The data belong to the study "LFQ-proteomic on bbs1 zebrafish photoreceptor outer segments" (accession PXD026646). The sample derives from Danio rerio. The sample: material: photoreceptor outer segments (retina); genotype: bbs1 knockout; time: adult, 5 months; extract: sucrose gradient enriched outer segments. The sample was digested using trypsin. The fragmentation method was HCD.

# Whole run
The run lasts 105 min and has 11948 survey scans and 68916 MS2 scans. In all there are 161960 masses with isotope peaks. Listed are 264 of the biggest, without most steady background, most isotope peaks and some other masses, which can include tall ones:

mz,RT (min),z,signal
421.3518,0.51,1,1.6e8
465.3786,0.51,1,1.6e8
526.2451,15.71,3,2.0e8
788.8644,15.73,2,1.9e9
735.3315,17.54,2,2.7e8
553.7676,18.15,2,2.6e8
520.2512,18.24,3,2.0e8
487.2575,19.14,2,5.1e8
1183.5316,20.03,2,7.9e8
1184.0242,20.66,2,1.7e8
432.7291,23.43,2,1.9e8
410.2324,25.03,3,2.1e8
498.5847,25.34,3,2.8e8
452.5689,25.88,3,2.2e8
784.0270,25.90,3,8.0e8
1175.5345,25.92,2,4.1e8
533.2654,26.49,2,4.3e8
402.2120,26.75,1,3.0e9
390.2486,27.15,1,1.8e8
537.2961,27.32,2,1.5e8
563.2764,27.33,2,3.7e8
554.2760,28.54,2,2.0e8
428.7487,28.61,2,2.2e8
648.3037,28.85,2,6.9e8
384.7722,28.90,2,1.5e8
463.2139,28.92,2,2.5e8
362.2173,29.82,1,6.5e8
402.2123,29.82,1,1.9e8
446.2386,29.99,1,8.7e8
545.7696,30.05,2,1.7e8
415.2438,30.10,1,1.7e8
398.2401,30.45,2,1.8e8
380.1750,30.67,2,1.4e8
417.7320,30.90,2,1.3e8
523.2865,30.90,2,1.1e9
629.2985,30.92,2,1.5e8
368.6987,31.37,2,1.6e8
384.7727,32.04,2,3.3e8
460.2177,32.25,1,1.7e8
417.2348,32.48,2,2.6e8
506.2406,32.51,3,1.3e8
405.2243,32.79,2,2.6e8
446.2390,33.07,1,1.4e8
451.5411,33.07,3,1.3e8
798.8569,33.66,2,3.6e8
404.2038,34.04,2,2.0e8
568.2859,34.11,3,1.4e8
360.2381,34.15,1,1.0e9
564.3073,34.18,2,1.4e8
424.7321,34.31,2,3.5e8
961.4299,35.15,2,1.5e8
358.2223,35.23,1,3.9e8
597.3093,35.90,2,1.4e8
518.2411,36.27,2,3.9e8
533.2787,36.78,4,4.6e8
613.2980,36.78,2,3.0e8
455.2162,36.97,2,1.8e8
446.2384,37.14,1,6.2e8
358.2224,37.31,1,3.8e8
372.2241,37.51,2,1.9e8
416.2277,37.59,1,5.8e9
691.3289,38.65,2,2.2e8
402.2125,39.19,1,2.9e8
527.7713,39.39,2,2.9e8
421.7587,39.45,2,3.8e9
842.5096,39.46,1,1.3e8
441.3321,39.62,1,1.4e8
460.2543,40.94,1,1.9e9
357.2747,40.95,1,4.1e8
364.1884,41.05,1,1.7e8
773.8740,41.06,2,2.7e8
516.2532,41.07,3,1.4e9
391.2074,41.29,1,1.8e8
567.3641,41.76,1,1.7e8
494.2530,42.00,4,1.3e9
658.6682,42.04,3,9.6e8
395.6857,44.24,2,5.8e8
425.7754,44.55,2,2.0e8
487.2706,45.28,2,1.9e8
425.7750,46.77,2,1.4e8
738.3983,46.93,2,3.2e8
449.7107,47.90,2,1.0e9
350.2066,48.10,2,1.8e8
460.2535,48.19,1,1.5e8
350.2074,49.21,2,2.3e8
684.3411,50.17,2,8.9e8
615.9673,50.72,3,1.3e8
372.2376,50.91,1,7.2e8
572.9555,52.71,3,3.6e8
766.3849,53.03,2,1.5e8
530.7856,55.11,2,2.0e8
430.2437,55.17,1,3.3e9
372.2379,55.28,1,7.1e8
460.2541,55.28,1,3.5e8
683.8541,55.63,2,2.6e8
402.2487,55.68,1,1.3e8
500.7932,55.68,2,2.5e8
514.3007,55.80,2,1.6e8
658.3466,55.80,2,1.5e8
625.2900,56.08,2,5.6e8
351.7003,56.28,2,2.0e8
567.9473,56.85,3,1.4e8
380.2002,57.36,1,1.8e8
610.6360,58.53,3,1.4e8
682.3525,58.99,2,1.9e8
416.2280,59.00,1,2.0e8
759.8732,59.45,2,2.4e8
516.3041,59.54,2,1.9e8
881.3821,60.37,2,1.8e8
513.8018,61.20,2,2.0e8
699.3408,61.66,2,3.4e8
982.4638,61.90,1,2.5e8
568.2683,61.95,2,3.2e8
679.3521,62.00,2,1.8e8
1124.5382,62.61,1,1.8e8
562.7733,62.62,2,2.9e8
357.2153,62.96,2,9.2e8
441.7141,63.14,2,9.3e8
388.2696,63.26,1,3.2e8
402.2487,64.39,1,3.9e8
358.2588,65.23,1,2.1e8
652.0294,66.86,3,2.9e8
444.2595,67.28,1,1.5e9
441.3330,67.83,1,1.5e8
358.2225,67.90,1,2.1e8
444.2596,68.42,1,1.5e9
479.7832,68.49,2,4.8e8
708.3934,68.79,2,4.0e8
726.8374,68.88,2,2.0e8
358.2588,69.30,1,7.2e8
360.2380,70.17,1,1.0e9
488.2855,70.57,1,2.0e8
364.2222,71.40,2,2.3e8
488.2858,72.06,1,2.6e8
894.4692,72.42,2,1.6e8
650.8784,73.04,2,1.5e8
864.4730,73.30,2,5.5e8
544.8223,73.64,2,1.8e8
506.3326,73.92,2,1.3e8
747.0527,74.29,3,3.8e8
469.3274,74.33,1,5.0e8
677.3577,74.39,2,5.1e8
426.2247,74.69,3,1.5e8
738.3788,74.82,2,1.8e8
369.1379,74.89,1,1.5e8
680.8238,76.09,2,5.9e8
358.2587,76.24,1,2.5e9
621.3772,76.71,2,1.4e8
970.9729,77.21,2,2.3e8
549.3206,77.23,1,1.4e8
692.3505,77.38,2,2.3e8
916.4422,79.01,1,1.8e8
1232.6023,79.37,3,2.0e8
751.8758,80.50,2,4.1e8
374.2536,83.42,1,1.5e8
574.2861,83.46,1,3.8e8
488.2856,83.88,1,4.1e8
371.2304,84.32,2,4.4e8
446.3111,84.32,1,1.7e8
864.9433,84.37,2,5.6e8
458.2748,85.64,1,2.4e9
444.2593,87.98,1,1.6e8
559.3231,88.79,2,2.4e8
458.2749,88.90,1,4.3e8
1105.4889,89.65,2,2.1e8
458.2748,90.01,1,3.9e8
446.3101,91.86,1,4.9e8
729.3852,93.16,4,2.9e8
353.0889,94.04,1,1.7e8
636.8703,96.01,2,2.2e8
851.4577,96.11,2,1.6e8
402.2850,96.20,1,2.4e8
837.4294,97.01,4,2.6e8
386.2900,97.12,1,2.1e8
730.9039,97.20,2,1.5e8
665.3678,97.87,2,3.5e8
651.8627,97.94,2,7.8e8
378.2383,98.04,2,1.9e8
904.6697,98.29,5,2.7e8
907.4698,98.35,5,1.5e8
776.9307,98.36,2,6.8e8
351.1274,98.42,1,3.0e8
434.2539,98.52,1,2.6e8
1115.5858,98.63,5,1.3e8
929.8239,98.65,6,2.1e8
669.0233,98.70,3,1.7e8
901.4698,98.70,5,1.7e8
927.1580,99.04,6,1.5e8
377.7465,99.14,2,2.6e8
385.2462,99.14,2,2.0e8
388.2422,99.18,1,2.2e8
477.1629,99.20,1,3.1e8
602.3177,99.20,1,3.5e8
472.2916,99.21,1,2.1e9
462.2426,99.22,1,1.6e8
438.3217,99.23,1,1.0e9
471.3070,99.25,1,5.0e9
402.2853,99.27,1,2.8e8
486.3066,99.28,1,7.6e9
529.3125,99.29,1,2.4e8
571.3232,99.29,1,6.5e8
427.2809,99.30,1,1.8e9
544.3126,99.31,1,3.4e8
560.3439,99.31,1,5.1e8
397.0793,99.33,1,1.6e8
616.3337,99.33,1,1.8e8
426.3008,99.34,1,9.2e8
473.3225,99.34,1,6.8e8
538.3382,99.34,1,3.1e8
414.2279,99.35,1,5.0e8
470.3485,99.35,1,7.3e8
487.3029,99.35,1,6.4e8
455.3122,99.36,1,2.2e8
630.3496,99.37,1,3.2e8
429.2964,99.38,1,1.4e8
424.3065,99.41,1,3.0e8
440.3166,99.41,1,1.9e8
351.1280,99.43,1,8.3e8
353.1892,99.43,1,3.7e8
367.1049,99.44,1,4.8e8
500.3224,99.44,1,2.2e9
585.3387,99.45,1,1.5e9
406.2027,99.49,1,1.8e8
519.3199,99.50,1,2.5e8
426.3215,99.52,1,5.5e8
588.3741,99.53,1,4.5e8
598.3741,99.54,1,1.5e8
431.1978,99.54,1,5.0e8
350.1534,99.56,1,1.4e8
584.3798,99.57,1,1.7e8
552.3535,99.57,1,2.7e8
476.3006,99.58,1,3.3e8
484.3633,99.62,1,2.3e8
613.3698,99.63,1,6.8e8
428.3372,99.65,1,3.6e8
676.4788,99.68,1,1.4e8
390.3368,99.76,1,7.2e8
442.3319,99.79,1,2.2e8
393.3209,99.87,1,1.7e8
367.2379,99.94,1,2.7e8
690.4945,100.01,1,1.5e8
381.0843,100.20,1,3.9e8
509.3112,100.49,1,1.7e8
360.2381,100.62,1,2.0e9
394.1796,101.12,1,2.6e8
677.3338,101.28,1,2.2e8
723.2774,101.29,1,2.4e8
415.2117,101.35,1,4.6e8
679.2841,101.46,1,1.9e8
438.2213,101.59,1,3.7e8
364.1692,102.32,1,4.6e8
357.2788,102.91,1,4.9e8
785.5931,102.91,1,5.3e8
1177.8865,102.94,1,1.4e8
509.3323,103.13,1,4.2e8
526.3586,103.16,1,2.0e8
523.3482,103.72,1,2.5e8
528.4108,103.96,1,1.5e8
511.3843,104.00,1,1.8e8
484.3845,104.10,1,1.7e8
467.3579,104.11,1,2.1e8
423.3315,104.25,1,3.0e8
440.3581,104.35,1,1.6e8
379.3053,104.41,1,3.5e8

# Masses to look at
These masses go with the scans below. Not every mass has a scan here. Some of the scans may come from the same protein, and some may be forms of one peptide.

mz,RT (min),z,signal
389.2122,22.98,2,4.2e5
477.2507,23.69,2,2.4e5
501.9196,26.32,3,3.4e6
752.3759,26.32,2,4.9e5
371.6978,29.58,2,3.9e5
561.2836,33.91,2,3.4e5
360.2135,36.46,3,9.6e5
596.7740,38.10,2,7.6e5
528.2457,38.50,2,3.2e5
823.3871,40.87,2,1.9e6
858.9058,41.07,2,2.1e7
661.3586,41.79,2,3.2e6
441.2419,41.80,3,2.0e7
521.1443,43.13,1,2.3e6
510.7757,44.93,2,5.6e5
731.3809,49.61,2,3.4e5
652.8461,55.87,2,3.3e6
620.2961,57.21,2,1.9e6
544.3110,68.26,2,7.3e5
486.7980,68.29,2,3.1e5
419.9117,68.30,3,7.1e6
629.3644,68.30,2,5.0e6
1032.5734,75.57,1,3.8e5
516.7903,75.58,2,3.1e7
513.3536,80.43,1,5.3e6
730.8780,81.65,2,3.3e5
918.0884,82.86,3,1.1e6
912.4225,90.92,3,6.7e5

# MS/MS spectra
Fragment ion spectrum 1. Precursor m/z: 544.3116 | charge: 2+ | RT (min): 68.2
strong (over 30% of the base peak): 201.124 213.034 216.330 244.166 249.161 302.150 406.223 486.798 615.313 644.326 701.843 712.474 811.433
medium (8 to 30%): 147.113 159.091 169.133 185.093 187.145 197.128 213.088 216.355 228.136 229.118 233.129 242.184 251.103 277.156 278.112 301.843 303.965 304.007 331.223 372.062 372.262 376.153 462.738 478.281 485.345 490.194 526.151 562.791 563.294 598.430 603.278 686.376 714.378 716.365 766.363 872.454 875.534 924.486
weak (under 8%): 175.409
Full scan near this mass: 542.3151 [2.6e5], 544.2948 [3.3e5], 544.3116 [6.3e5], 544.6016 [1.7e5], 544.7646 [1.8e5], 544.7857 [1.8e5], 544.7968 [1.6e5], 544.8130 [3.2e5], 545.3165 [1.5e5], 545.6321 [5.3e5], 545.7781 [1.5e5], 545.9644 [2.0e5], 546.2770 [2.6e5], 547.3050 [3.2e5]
Possible sequences:
#1 DPYNILKPK (99%)
Source protein: Cytochrome c oxidase subunit 5B, mitochondrial (cox5bb, A0AB13A3X0)
Labelled peaks: 147.113 y1; 185.093 a2; 213.088 b2; 244.166 y2; 372.262 y3; 376.153 b3; 478.281 y8-NH3++; 485.345 y4; 486.798 y8++; 490.194 b4; 598.430 y5; 603.278 b5; 712.474 y6; 716.365 b6; 875.534 y7; 924.486 b8-NH3

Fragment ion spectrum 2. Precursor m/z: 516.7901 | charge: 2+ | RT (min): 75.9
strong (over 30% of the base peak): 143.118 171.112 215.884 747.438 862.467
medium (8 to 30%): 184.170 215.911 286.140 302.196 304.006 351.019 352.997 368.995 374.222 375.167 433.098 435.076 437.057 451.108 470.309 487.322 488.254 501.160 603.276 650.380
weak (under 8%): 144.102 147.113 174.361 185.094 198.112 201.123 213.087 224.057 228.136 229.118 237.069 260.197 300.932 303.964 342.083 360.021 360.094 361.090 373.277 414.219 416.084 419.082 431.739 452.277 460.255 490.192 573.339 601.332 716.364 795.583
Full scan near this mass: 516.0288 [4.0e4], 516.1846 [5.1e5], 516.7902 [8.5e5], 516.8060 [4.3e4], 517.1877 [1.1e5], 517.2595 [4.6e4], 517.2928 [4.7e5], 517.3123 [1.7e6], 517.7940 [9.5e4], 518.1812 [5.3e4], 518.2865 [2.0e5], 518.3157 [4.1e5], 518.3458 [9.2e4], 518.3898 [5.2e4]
Possible sequences:
#1 GLDPYNILK (99%)
Source protein: Cytochrome c oxidase subunit 5B, mitochondrial (cox5bb, A0AB13A3X0)
Labelled peaks: 143.118 a2; 147.113 y1; 171.112 b2; 185.094 int(DP-CO); 201.123 int(LD-CO); 213.087 int(DP); 228.136 int(NI); 229.118 int(LD); 260.197 y2; 286.140 b3; 373.277 y3; 374.222 y6++; 375.167 int(PYN); 431.739 y7++; 487.322 y4; 490.192 int(DPYN); 601.332 int(PYNIL); 650.380 y5; 747.438 y6; 862.467 y7

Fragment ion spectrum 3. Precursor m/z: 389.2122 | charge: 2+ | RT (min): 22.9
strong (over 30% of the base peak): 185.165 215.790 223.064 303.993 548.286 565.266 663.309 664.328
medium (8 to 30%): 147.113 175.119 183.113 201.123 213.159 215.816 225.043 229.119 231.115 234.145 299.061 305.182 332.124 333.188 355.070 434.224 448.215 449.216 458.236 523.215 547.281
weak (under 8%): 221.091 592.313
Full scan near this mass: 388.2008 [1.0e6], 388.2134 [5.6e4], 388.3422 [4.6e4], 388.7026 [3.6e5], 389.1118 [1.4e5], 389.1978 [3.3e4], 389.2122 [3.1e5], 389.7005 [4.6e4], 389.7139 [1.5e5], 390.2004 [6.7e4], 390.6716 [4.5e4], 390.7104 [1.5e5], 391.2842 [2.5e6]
Possible sequences:
#1 IVMEASK (99%)
Source protein: Cytochrome c oxidase subunit 5B, mitochondrial (cox5bb, A0AB13A3X0)
Labelled peaks: 147.113 y1; 185.165 a2; 213.159 b2; 234.145 y2; 305.182 y3; 434.224 y4; 565.266 y5; 664.328 y6

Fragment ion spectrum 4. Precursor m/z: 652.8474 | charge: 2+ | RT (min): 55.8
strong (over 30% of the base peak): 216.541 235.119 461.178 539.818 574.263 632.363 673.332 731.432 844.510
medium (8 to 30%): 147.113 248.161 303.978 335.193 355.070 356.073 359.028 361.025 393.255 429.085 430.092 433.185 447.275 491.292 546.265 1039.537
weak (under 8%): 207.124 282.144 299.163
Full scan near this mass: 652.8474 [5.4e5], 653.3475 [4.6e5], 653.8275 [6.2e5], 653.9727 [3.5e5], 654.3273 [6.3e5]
Possible sequences:
#1 (-17.03)-QDPHIVPSISTK (99%)
Source protein: Cytochrome c oxidase subunit 5B, mitochondrial (cox5bb, A0AB13A3X0)
Labelled peaks: 147.113 y1; 207.124 int(PH-CO); 235.119 int(PH); 248.161 y2; 335.193 y3; 433.185 a4; 447.275 int(PHIV); 461.178 b4; 491.292 y9++; 539.818 y10++; 546.265 a5; 574.263 b5; 632.363 y6; 673.332 b6; 731.432 y7; 844.510 y8

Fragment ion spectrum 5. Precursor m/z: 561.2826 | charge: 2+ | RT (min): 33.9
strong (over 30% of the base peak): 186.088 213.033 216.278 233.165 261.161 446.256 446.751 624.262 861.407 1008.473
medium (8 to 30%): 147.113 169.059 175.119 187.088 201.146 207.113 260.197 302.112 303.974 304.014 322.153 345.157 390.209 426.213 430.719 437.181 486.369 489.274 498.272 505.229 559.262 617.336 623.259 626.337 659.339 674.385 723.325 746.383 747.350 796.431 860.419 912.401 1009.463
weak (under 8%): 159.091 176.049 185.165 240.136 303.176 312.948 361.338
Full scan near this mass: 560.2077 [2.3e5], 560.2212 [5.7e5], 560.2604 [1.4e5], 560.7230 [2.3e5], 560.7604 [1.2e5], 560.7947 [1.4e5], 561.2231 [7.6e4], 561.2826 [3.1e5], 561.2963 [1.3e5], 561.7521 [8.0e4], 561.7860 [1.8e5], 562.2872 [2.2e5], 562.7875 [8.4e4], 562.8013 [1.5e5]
Possible sequences:
#1 IFDEQVSQR (99%)
Source protein: Tetratricopeptide repeat protein 38 (ttc38, A3KPN8)
Labelled peaks: 175.119 y1; 233.165 a2; 261.161 b2; 303.176 y2; 390.209 y3; 489.274 y4; 505.229 b4; 617.336 y5; 746.383 y6; 861.407 y7; 1008.473 y8

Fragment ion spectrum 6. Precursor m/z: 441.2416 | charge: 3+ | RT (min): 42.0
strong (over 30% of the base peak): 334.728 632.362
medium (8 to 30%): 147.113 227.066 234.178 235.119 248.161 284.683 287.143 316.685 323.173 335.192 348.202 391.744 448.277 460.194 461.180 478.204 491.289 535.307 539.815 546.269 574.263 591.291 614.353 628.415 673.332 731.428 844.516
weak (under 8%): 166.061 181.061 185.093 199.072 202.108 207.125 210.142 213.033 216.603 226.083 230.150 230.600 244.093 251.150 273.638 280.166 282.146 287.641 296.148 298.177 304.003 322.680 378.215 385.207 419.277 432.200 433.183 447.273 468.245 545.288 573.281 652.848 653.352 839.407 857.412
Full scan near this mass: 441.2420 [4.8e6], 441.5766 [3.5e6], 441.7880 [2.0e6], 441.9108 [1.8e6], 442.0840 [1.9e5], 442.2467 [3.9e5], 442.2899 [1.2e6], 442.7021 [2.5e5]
Relative to scan 4, the neutral mass is about 17.02 Da heavier. Shared peaks include scan 4's y1, y2, y3, y6, y7, y8, y9++ and y10++. Shifted by that mass: that scan's b4 to 478.204, b5 to 591.291.
Possible sequences:
#1 QDPHIVPSISTK (99%)
Source protein: Cytochrome c oxidase subunit 5B, mitochondrial (cox5bb, A0AB13A3X0)
Labelled peaks: 147.113 y1; 185.093 int(PS); 207.125 int(PH-CO); 226.083 b2-H2O; 227.066 b2-NH3; 230.150 y2-H2O; 230.600 b4-H2O++; 235.119 int(PH); 244.093 b2; 248.161 y2; 251.150 int(HI); 280.166 int(PSI-H2O); 287.143 b5-H2O++; 296.148 b5++; 298.177 int(PSI); 316.685 y6++; 335.192 y3; 348.202 int(PHI); 385.207 b7-H2O++; 447.273 int(PHIV); 448.277 y4; 460.194 b4-H2O; 461.180 b4-NH3; 478.204 b4; 491.289 y9++; 535.307 y5; 539.815 y10++; 573.281 b5-H2O; 574.263 b5-NH3; 591.291 b5; 614.353 y6-H2O; 632.362 y6; 673.332 b6-NH3; 731.428 y7; 844.516 y8; 857.412 b8-NH3

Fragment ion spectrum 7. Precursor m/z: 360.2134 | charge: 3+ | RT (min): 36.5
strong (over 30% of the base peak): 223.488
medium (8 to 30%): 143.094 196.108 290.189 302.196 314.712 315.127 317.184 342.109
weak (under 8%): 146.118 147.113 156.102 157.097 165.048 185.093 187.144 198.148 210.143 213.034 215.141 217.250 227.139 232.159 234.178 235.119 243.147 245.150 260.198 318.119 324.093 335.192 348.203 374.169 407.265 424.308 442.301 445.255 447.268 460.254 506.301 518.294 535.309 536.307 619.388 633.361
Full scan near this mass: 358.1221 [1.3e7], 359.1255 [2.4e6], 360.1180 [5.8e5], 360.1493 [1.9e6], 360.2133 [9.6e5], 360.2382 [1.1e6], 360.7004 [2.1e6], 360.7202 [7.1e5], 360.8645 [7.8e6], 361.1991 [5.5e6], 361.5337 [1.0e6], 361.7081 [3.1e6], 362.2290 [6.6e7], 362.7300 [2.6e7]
Against scan 6, this peptide measures about 243.08 Da lighter. Shared peaks include scan 6's y1, y3 and y5. Moved by the same mass: scan 6's b4 to 235.119 (b2 here), b5 to 348.203 (b3 here).
Possible sequences:
#1 PHIVPSISTK (80%)
Source protein: Cytochrome c oxidase subunit 5B, mitochondrial (cox5bb, A0AB13A3X0), if the peptide is right
Labelled peaks: 147.113 y1; 235.119 b2; 317.184 y3-H2O; 335.192 y3; 348.203 b3; 447.268 b4; 535.309 y5

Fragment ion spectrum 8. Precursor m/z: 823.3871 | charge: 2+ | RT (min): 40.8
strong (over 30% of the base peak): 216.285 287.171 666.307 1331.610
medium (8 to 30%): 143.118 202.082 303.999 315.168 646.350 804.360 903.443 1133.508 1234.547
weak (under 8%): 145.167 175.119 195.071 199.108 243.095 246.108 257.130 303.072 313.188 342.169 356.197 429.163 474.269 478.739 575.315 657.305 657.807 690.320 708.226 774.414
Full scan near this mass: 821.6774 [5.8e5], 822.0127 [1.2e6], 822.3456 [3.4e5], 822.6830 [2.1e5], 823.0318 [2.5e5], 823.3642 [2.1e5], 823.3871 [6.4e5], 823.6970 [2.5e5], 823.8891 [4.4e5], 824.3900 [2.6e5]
Possible sequences:
#1 SGGIPTDDEQATGLER (99%)
Source protein: Cytochrome c oxidase subunit 5B, mitochondrial (cox5bb, A0AB13A3X0)
Labelled peaks: 175.119 y1; 199.108 int(PT); 202.082 b3; 287.171 a4; 315.168 b4; 429.163 int(PTDD); 474.269 y4; 575.315 y5; 646.350 y6; 657.305 y12-H2O++; 657.807 y12-H2O++ iso1; 666.307 y12++; 774.414 y7; 903.443 y8; 1133.508 y10; 1234.547 y11; 1331.610 y12

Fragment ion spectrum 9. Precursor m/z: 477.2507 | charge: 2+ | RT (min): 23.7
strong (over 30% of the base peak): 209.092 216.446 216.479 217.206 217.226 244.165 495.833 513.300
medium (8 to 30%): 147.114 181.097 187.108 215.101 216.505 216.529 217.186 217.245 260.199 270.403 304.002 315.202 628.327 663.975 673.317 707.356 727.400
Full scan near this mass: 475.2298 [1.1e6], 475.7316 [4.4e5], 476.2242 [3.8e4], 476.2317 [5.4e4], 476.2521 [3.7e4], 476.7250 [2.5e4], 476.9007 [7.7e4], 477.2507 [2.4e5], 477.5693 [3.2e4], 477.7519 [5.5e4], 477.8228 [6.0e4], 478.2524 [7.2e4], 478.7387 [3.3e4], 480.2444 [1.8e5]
Possible sequences:
#1 EPVDPTAPK (99%)
Source protein: Vigilin (hdlbpa, A0A8M2BDG6)
Labelled peaks: 147.114 y1; 209.092 b2-H2O; 244.165 y2; 315.202 y3; 513.300 y5; 628.327 y6; 727.400 y7

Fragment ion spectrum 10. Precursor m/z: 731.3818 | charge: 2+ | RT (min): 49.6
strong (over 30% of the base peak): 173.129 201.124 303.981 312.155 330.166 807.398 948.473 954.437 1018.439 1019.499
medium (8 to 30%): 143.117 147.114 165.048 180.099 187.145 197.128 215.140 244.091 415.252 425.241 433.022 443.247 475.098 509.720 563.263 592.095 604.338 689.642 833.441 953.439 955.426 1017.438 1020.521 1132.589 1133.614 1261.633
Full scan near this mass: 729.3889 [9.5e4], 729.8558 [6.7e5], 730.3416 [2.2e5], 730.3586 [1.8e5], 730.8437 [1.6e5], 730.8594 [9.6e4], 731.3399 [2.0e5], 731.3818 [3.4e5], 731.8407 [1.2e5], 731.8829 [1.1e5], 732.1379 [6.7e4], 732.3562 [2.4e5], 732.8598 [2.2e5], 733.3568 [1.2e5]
Possible sequences:
#1 TVELADTQQLTSR (99%)
Source protein: Tetratricopeptide repeat protein 38 (ttc38, A3KPN8)
Labelled peaks: 173.129 a2; 197.128 int(LT-H2O); 201.124 b2; 215.140 int(LT); 312.155 b3-H2O; 330.166 b3; 415.252 a4; 425.241 b4-H2O; 443.247 b4; 604.338 y5; 833.441 y7; 948.473 y8; 1019.499 y9; 1132.589 y10; 1261.633 y11

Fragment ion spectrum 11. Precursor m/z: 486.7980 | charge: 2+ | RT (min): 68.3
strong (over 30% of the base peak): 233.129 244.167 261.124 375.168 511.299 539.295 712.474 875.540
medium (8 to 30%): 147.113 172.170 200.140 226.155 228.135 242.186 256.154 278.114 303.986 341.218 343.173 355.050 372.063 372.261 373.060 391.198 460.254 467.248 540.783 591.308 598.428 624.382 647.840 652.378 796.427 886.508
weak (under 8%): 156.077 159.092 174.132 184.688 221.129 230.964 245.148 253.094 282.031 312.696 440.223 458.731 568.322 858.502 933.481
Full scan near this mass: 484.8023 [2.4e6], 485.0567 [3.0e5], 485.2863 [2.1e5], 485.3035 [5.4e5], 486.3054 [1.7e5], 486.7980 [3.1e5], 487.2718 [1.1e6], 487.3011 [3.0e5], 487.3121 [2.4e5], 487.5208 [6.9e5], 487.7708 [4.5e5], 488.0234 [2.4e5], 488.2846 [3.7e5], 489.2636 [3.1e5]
Against scan 1, this peptide measures about 115.03 Da lighter. The two peak together, so the shorter may have broken off the longer in the ion source. The peaks in common include scan 1's y1, y2, y3, y5, y6 and y7. Shifted by that mass: that scan's b3 to 261.124 (b2 here), b4 to 375.168 (b3 here).
Possible sequences:
#1 PYNILKPK (99%)
Source protein: Cytochrome c oxidase subunit 5B, mitochondrial (cox5bb, A0AB13A3X0)
Labelled peaks: 147.113 y1; 200.140 int(NI-CO); 226.155 y2-H2O; 228.135 int(NI); 233.129 a2; 242.186 int(LK); 244.167 y2; 261.124 b2; 278.114 int(YN); 341.218 int(NIL); 372.261 y3; 375.168 b3; 391.198 int(YNI); 598.428 y5; 712.474 y6; 875.540 y7

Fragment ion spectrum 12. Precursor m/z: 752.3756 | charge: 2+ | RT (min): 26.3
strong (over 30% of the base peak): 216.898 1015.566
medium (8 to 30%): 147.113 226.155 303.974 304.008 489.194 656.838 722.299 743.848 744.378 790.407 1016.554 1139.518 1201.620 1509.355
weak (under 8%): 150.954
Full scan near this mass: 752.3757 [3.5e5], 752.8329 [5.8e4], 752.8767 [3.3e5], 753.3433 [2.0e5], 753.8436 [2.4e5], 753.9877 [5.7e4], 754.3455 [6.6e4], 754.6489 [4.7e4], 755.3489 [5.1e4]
Possible sequences:
#1 SSQGEPKPEAQFAK (90%)
Source protein: Cytochrome c oxidase assembly factor 3 homolog, mitochondrial (coa3a, A8KB87)
Labelled peaks: 147.113 y1; 226.155 int(PK); 489.194 b5; 656.838 y12-NH3++; 790.407 y7; 1015.566 y9; 1139.518 b11; 1201.620 y11

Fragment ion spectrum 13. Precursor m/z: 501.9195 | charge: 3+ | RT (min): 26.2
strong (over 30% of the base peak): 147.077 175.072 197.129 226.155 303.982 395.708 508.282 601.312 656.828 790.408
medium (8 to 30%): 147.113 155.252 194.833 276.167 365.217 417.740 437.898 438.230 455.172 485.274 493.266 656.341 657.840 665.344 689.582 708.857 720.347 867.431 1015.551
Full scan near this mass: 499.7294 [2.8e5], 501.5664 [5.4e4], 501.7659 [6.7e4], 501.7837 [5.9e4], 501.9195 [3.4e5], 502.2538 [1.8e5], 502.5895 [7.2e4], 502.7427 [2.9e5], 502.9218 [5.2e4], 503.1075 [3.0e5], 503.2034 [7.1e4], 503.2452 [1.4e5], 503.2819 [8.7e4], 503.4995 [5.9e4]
Same neutral mass as scan 12, at another charge and at about the same time. Shared peaks include scan 12's y1, y7 and y9.
Possible sequences:
#1 SSQGEPKPEAQFAK (99%)
Source protein: Cytochrome c oxidase assembly factor 3 homolog, mitochondrial (coa3a, A8KB87)
Labelled peaks: 147.077 a2; 147.113 y1; 175.072 b2; 226.155 int(PK); 365.217 y3; 395.708 y7++; 508.282 y9++; 601.312 y11++; 656.341 y12-H2O++; 656.828 y12-NH3++; 665.344 y12++; 708.857 y13++; 790.408 y7; 1015.551 y9

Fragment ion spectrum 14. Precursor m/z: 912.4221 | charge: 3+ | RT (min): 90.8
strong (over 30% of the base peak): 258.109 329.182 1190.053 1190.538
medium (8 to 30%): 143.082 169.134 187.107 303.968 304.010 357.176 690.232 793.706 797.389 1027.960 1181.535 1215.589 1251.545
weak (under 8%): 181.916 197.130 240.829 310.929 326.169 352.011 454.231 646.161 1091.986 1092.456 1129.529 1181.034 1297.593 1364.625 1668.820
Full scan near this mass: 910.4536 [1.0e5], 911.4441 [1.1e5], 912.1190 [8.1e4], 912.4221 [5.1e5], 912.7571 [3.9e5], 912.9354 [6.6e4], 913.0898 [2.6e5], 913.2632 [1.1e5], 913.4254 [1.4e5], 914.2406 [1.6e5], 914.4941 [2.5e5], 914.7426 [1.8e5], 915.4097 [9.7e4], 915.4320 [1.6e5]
Possible sequences:
#1 AADVPVEFEEFHLSEVQNMASEEK (90%)
Source protein: Isocitrate dehydrogenase [NAD] subunit, mitochondrial (idh3b, Q6IQR5)
Labelled peaks: 143.082 b2; 169.134 int(VP-CO); 197.130 int(VP); 258.109 b3; 326.169 int(PVE); 329.182 a4; 357.176 b4; 454.231 b5; 1091.986 y18++; 1181.034 y20-H2O++; 1181.535 y20-NH3++; 1190.053 y20++; 1251.545 y11; 1364.625 y12

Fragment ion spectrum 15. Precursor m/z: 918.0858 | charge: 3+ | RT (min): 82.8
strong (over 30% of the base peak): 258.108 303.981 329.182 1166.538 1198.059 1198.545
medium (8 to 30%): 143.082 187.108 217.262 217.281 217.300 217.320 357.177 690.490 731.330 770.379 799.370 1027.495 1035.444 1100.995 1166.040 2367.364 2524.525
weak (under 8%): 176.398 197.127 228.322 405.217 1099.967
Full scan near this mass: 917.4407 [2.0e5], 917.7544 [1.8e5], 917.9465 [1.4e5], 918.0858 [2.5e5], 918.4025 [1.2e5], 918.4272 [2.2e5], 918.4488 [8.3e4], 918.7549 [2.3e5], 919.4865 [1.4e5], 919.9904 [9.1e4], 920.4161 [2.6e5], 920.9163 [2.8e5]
Possible sequences:
#1 AADVPVEFEEFHLSEVQNM(+15.99)ASEEK isolated at M+1 (60%)
Source protein: Isocitrate dehydrogenase [NAD] subunit, mitochondrial (idh3b, Q6IQR5), if the peptide is right
Labelled peaks: 143.082 b2; 258.108 b3; 329.182 a4; 357.177 b4; 1035.444 y17++; 1099.967 y18++; 1166.040 y20-CH4SO++; 1166.538 y20-CH4SO++ iso1; 1198.059 y20++

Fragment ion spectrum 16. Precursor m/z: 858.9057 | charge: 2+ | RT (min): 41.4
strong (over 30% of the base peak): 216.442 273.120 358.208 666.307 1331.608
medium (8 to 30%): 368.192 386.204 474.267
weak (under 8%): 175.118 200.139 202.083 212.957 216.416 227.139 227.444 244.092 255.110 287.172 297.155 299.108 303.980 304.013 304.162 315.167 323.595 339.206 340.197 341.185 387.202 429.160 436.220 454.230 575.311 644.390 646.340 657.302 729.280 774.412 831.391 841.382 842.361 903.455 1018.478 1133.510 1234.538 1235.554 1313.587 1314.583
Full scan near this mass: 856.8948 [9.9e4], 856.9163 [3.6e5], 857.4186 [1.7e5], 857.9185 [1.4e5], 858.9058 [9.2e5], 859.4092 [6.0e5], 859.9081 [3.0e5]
Against scan 8, the neutral mass is about 71.04 Da heavier. Recurring here: scan 8's y1, y4, y5, y7, y8, y10, y12 and y12++. Shifted by that mass: that scan's b3 to 273.120 (b4 here), b4 to 386.204 (b5 here).
Possible sequences:
#1 ASGGIPTDDEQATGLER (99%)
Source protein: Cytochrome c oxidase subunit 5B, mitochondrial (cox5bb, A0AB13A3X0)
Labelled peaks: 175.118 y1; 202.083 int(SGG); 255.110 b4-H2O; 273.120 b4; 304.162 y2; 315.167 int(SGGI); 358.208 a5; 368.192 b5-H2O; 386.204 b5; 429.160 int(PTDD); 474.267 y4; 575.311 y5; 657.302 y12-H2O++; 666.307 y12++; 774.412 y7; 903.455 y8; 1018.478 y9; 1133.510 y10; 1313.587 y12-H2O; 1314.583 y12-NH3; 1331.608 y12

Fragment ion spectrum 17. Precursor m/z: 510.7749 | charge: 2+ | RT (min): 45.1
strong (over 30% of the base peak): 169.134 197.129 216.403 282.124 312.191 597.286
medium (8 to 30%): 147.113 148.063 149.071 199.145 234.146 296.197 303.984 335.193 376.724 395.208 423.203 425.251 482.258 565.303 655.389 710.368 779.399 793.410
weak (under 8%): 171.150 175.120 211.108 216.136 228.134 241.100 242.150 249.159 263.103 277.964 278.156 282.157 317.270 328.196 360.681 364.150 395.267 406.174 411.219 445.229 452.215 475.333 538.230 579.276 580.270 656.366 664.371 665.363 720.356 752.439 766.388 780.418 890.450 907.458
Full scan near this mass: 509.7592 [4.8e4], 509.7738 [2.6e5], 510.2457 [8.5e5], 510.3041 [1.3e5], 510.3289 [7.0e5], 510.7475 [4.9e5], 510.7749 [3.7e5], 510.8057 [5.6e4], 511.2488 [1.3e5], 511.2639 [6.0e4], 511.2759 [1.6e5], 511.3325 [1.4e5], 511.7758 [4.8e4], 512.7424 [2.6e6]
Possible sequences:
#1 LNEVLSSMK (90%)
Source protein: Isocitrate dehydrogenase [NAD] subunit, mitochondrial (idh3b, Q6IQR5)
Labelled peaks: 147.113 y1; 211.108 b2-NH3; 228.134 b2; 278.156 y2; 445.229 y8-H2O++; 452.215 y4; 565.303 y5; 656.366 b6; 664.371 y6; 793.410 y7; 907.458 y8

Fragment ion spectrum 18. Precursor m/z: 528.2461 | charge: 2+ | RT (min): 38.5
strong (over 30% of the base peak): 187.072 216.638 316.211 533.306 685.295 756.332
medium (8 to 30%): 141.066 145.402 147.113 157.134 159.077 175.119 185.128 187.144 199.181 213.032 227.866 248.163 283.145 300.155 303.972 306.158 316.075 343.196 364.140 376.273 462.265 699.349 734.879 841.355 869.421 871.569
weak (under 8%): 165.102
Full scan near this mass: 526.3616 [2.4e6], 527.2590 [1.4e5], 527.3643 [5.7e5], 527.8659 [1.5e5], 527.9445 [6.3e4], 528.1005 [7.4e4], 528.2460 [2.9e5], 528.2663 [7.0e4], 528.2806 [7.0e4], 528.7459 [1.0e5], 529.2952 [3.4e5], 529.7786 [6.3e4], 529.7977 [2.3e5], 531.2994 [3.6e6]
Possible sequences:
#1 GELASYEMR (99%)
Source protein: Isocitrate dehydrogenase [NAD] subunit, mitochondrial (idh3b, Q6IQR5)
Labelled peaks: 159.077 a2; 175.119 y1; 187.072 b2; 300.155 b3; 306.158 y2; 685.295 y5; 756.332 y6; 869.421 y7

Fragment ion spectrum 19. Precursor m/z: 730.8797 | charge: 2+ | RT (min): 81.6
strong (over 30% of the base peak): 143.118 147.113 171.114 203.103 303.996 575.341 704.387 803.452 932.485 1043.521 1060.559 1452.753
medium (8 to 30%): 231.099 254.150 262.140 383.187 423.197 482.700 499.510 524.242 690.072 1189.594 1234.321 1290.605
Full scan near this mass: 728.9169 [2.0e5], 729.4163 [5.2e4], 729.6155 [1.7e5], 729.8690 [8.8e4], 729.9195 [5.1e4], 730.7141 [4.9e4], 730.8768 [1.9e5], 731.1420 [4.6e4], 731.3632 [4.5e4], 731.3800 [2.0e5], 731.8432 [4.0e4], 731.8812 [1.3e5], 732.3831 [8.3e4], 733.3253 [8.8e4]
Possible sequences:
#1 GLTEQEVESILDK (99%)
Source protein: Cullin-3A (cul3a, F6NVK8)
Labelled peaks: 143.118 a2; 147.113 y1; 171.114 b2; 203.103 int(TE-CO); 231.099 int(TE); 254.150 b3-H2O; 262.140 y2; 383.187 b4-H2O; 575.341 y5; 704.387 y6; 803.452 y7; 932.485 y8; 1043.521 y9-NH3; 1060.559 y9; 1189.594 y10

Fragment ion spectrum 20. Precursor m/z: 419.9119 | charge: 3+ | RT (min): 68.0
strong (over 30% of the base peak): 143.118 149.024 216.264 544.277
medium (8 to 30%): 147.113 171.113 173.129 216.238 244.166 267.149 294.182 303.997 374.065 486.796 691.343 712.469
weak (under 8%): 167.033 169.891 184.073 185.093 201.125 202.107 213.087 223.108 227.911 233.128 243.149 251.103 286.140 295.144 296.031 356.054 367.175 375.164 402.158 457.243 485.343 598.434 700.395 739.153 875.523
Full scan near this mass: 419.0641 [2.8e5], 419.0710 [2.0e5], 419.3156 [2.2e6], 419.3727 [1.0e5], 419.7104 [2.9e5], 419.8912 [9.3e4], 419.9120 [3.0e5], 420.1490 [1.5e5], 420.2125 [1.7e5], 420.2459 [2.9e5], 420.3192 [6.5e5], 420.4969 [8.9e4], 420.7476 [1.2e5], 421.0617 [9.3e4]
Against scan 1, the neutral mass is about 170.11 Da heavier. Shared peaks include scan 1's y1, y2, y4, y5, y6, y7 and y8++.
Possible sequences:
#1 GLDPYNILKPK (99%)
Source protein: Cytochrome c oxidase subunit 5B, mitochondrial (cox5bb, A0AB13A3X0)
Labelled peaks: 143.118 a2; 147.113 y1; 171.113 b2; 244.166 y2; 286.140 b3; 375.164 int(PYN); 485.343 y4; 486.796 y8++; 598.434 y5; 712.469 y6; 875.523 y7

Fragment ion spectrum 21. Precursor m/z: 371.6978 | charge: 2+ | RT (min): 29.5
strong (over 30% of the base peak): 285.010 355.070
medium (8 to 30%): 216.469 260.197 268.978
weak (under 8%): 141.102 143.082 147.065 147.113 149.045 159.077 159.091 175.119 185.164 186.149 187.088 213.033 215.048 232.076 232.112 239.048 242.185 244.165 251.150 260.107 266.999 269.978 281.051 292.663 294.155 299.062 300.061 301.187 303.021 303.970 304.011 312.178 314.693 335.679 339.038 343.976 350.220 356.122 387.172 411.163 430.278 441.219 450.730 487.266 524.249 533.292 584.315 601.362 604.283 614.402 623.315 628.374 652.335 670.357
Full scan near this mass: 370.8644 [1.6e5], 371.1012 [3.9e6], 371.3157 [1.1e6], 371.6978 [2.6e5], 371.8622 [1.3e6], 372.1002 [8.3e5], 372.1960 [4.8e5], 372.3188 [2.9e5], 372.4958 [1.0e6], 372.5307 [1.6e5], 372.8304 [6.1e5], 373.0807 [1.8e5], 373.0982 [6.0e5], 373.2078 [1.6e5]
Possible sequences:
#1 ASPWGPK (90%)
Source protein: Vigilin (hdlbpa, A0A8M2BDG6)
Labelled peaks: 147.113 y1; 159.077 b2; 159.091 Imm-W; 244.165 y2; 292.663 y5++; 301.187 y3; 487.266 y4; 584.315 y5

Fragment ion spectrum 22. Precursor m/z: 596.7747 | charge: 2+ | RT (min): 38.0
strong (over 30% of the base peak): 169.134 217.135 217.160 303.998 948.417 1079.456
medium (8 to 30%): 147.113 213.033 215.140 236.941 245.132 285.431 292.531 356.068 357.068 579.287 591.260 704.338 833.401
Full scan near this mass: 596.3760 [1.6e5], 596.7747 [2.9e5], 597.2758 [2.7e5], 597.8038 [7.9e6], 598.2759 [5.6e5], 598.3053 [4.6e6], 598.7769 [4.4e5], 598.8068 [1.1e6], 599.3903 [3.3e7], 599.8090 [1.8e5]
Possible sequences:
#1 IMDEIDEEAK (99%)
Source protein: Cytochrome c oxidase assembly factor 3 homolog, mitochondrial (coa3a, A8KB87)
Labelled peaks: 147.113 y1; 217.135 a2; 245.132 b2; 591.260 y5; 948.417 y8; 1079.456 y9

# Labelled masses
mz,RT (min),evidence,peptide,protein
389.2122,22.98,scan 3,IVMEASK,cox5bb
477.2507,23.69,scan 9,EPVDPTAPK,hdlbpa
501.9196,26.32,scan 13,SSQGEPKPEAQFAK,coa3a
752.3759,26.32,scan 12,SSQGEPKPEAQFAK,coa3a
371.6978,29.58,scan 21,ASPWGPK,hdlbpa
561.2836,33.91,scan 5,IFDEQVSQR,ttc38
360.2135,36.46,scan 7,PHIVPSISTK (uncertain),"cox5bb, if the peptide is right"
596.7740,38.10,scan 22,IMDEIDEEAK,coa3a
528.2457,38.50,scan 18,GELASYEMR,idh3b
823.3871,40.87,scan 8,SGGIPTDDEQATGLER,cox5bb
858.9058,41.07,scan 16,ASGGIPTDDEQATGLER,cox5bb
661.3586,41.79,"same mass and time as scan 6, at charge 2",QDPHIVPSISTK,cox5bb
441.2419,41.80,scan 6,QDPHIVPSISTK,cox5bb
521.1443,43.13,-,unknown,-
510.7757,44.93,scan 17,LNEVLSSMK,idh3b
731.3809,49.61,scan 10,TVELADTQQLTSR,ttc38
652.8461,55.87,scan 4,(-17.03)-QDPHIVPSISTK,cox5bb
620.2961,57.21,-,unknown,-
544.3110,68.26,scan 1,DPYNILKPK,cox5bb
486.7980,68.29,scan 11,PYNILKPK,cox5bb
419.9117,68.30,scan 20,GLDPYNILKPK,cox5bb
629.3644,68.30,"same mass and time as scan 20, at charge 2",GLDPYNILKPK,cox5bb
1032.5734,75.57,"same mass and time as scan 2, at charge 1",GLDPYNILK,cox5bb
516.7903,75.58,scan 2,GLDPYNILK,cox5bb
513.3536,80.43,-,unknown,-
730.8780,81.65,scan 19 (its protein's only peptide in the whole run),GLTEQEVESILDK,cul3a (rests on one peptide)
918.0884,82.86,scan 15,AADVPVEFEEFHLSEVQNM(+15.99)ASEEK isolated at M+1 (uncertain),"idh3b, if the peptide is right"
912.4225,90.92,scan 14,AADVPVEFEEFHLSEVQNMASEEK,idh3b

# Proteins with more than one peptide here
- Scans 1, 2, 3, 4, 6, 8, 11, 16 and 20: 8 peptides of Cytochrome c oxidase subunit 5B, mitochondrial (cox5bb, A0AB13A3X0). These scans cover residues 31-54, 56-66 and 73-84 of its 127 residues. Scan 7 may belong here too.
- Scans 5 and 10: 2 peptides of Tetratricopeptide repeat protein 38 (ttc38, A3KPN8). These scans cover residues 95-107 and 273-281 of its 466 residues.
- Scans 9 and 21: 2 peptides of Vigilin (hdlbpa, A0A8M2BDG6). These scans cover residues 937-945 and 1264-1270 of its 1272 residues.
- Scans 12, 13 and 22: 2 peptides of Cytochrome c oxidase assembly factor 3 homolog, mitochondrial (coa3a, A8KB87). These scans cover residues 2-15 and 78-87 of its 96 residues.
- Scans 14, 17 and 18: 3 peptides of Isocitrate dehydrogenase [NAD] subunit, mitochondrial (idh3b, Q6IQR5). These scans cover residues 73-105 and 123-131 of its 382 residues. Scan 15 may belong here too.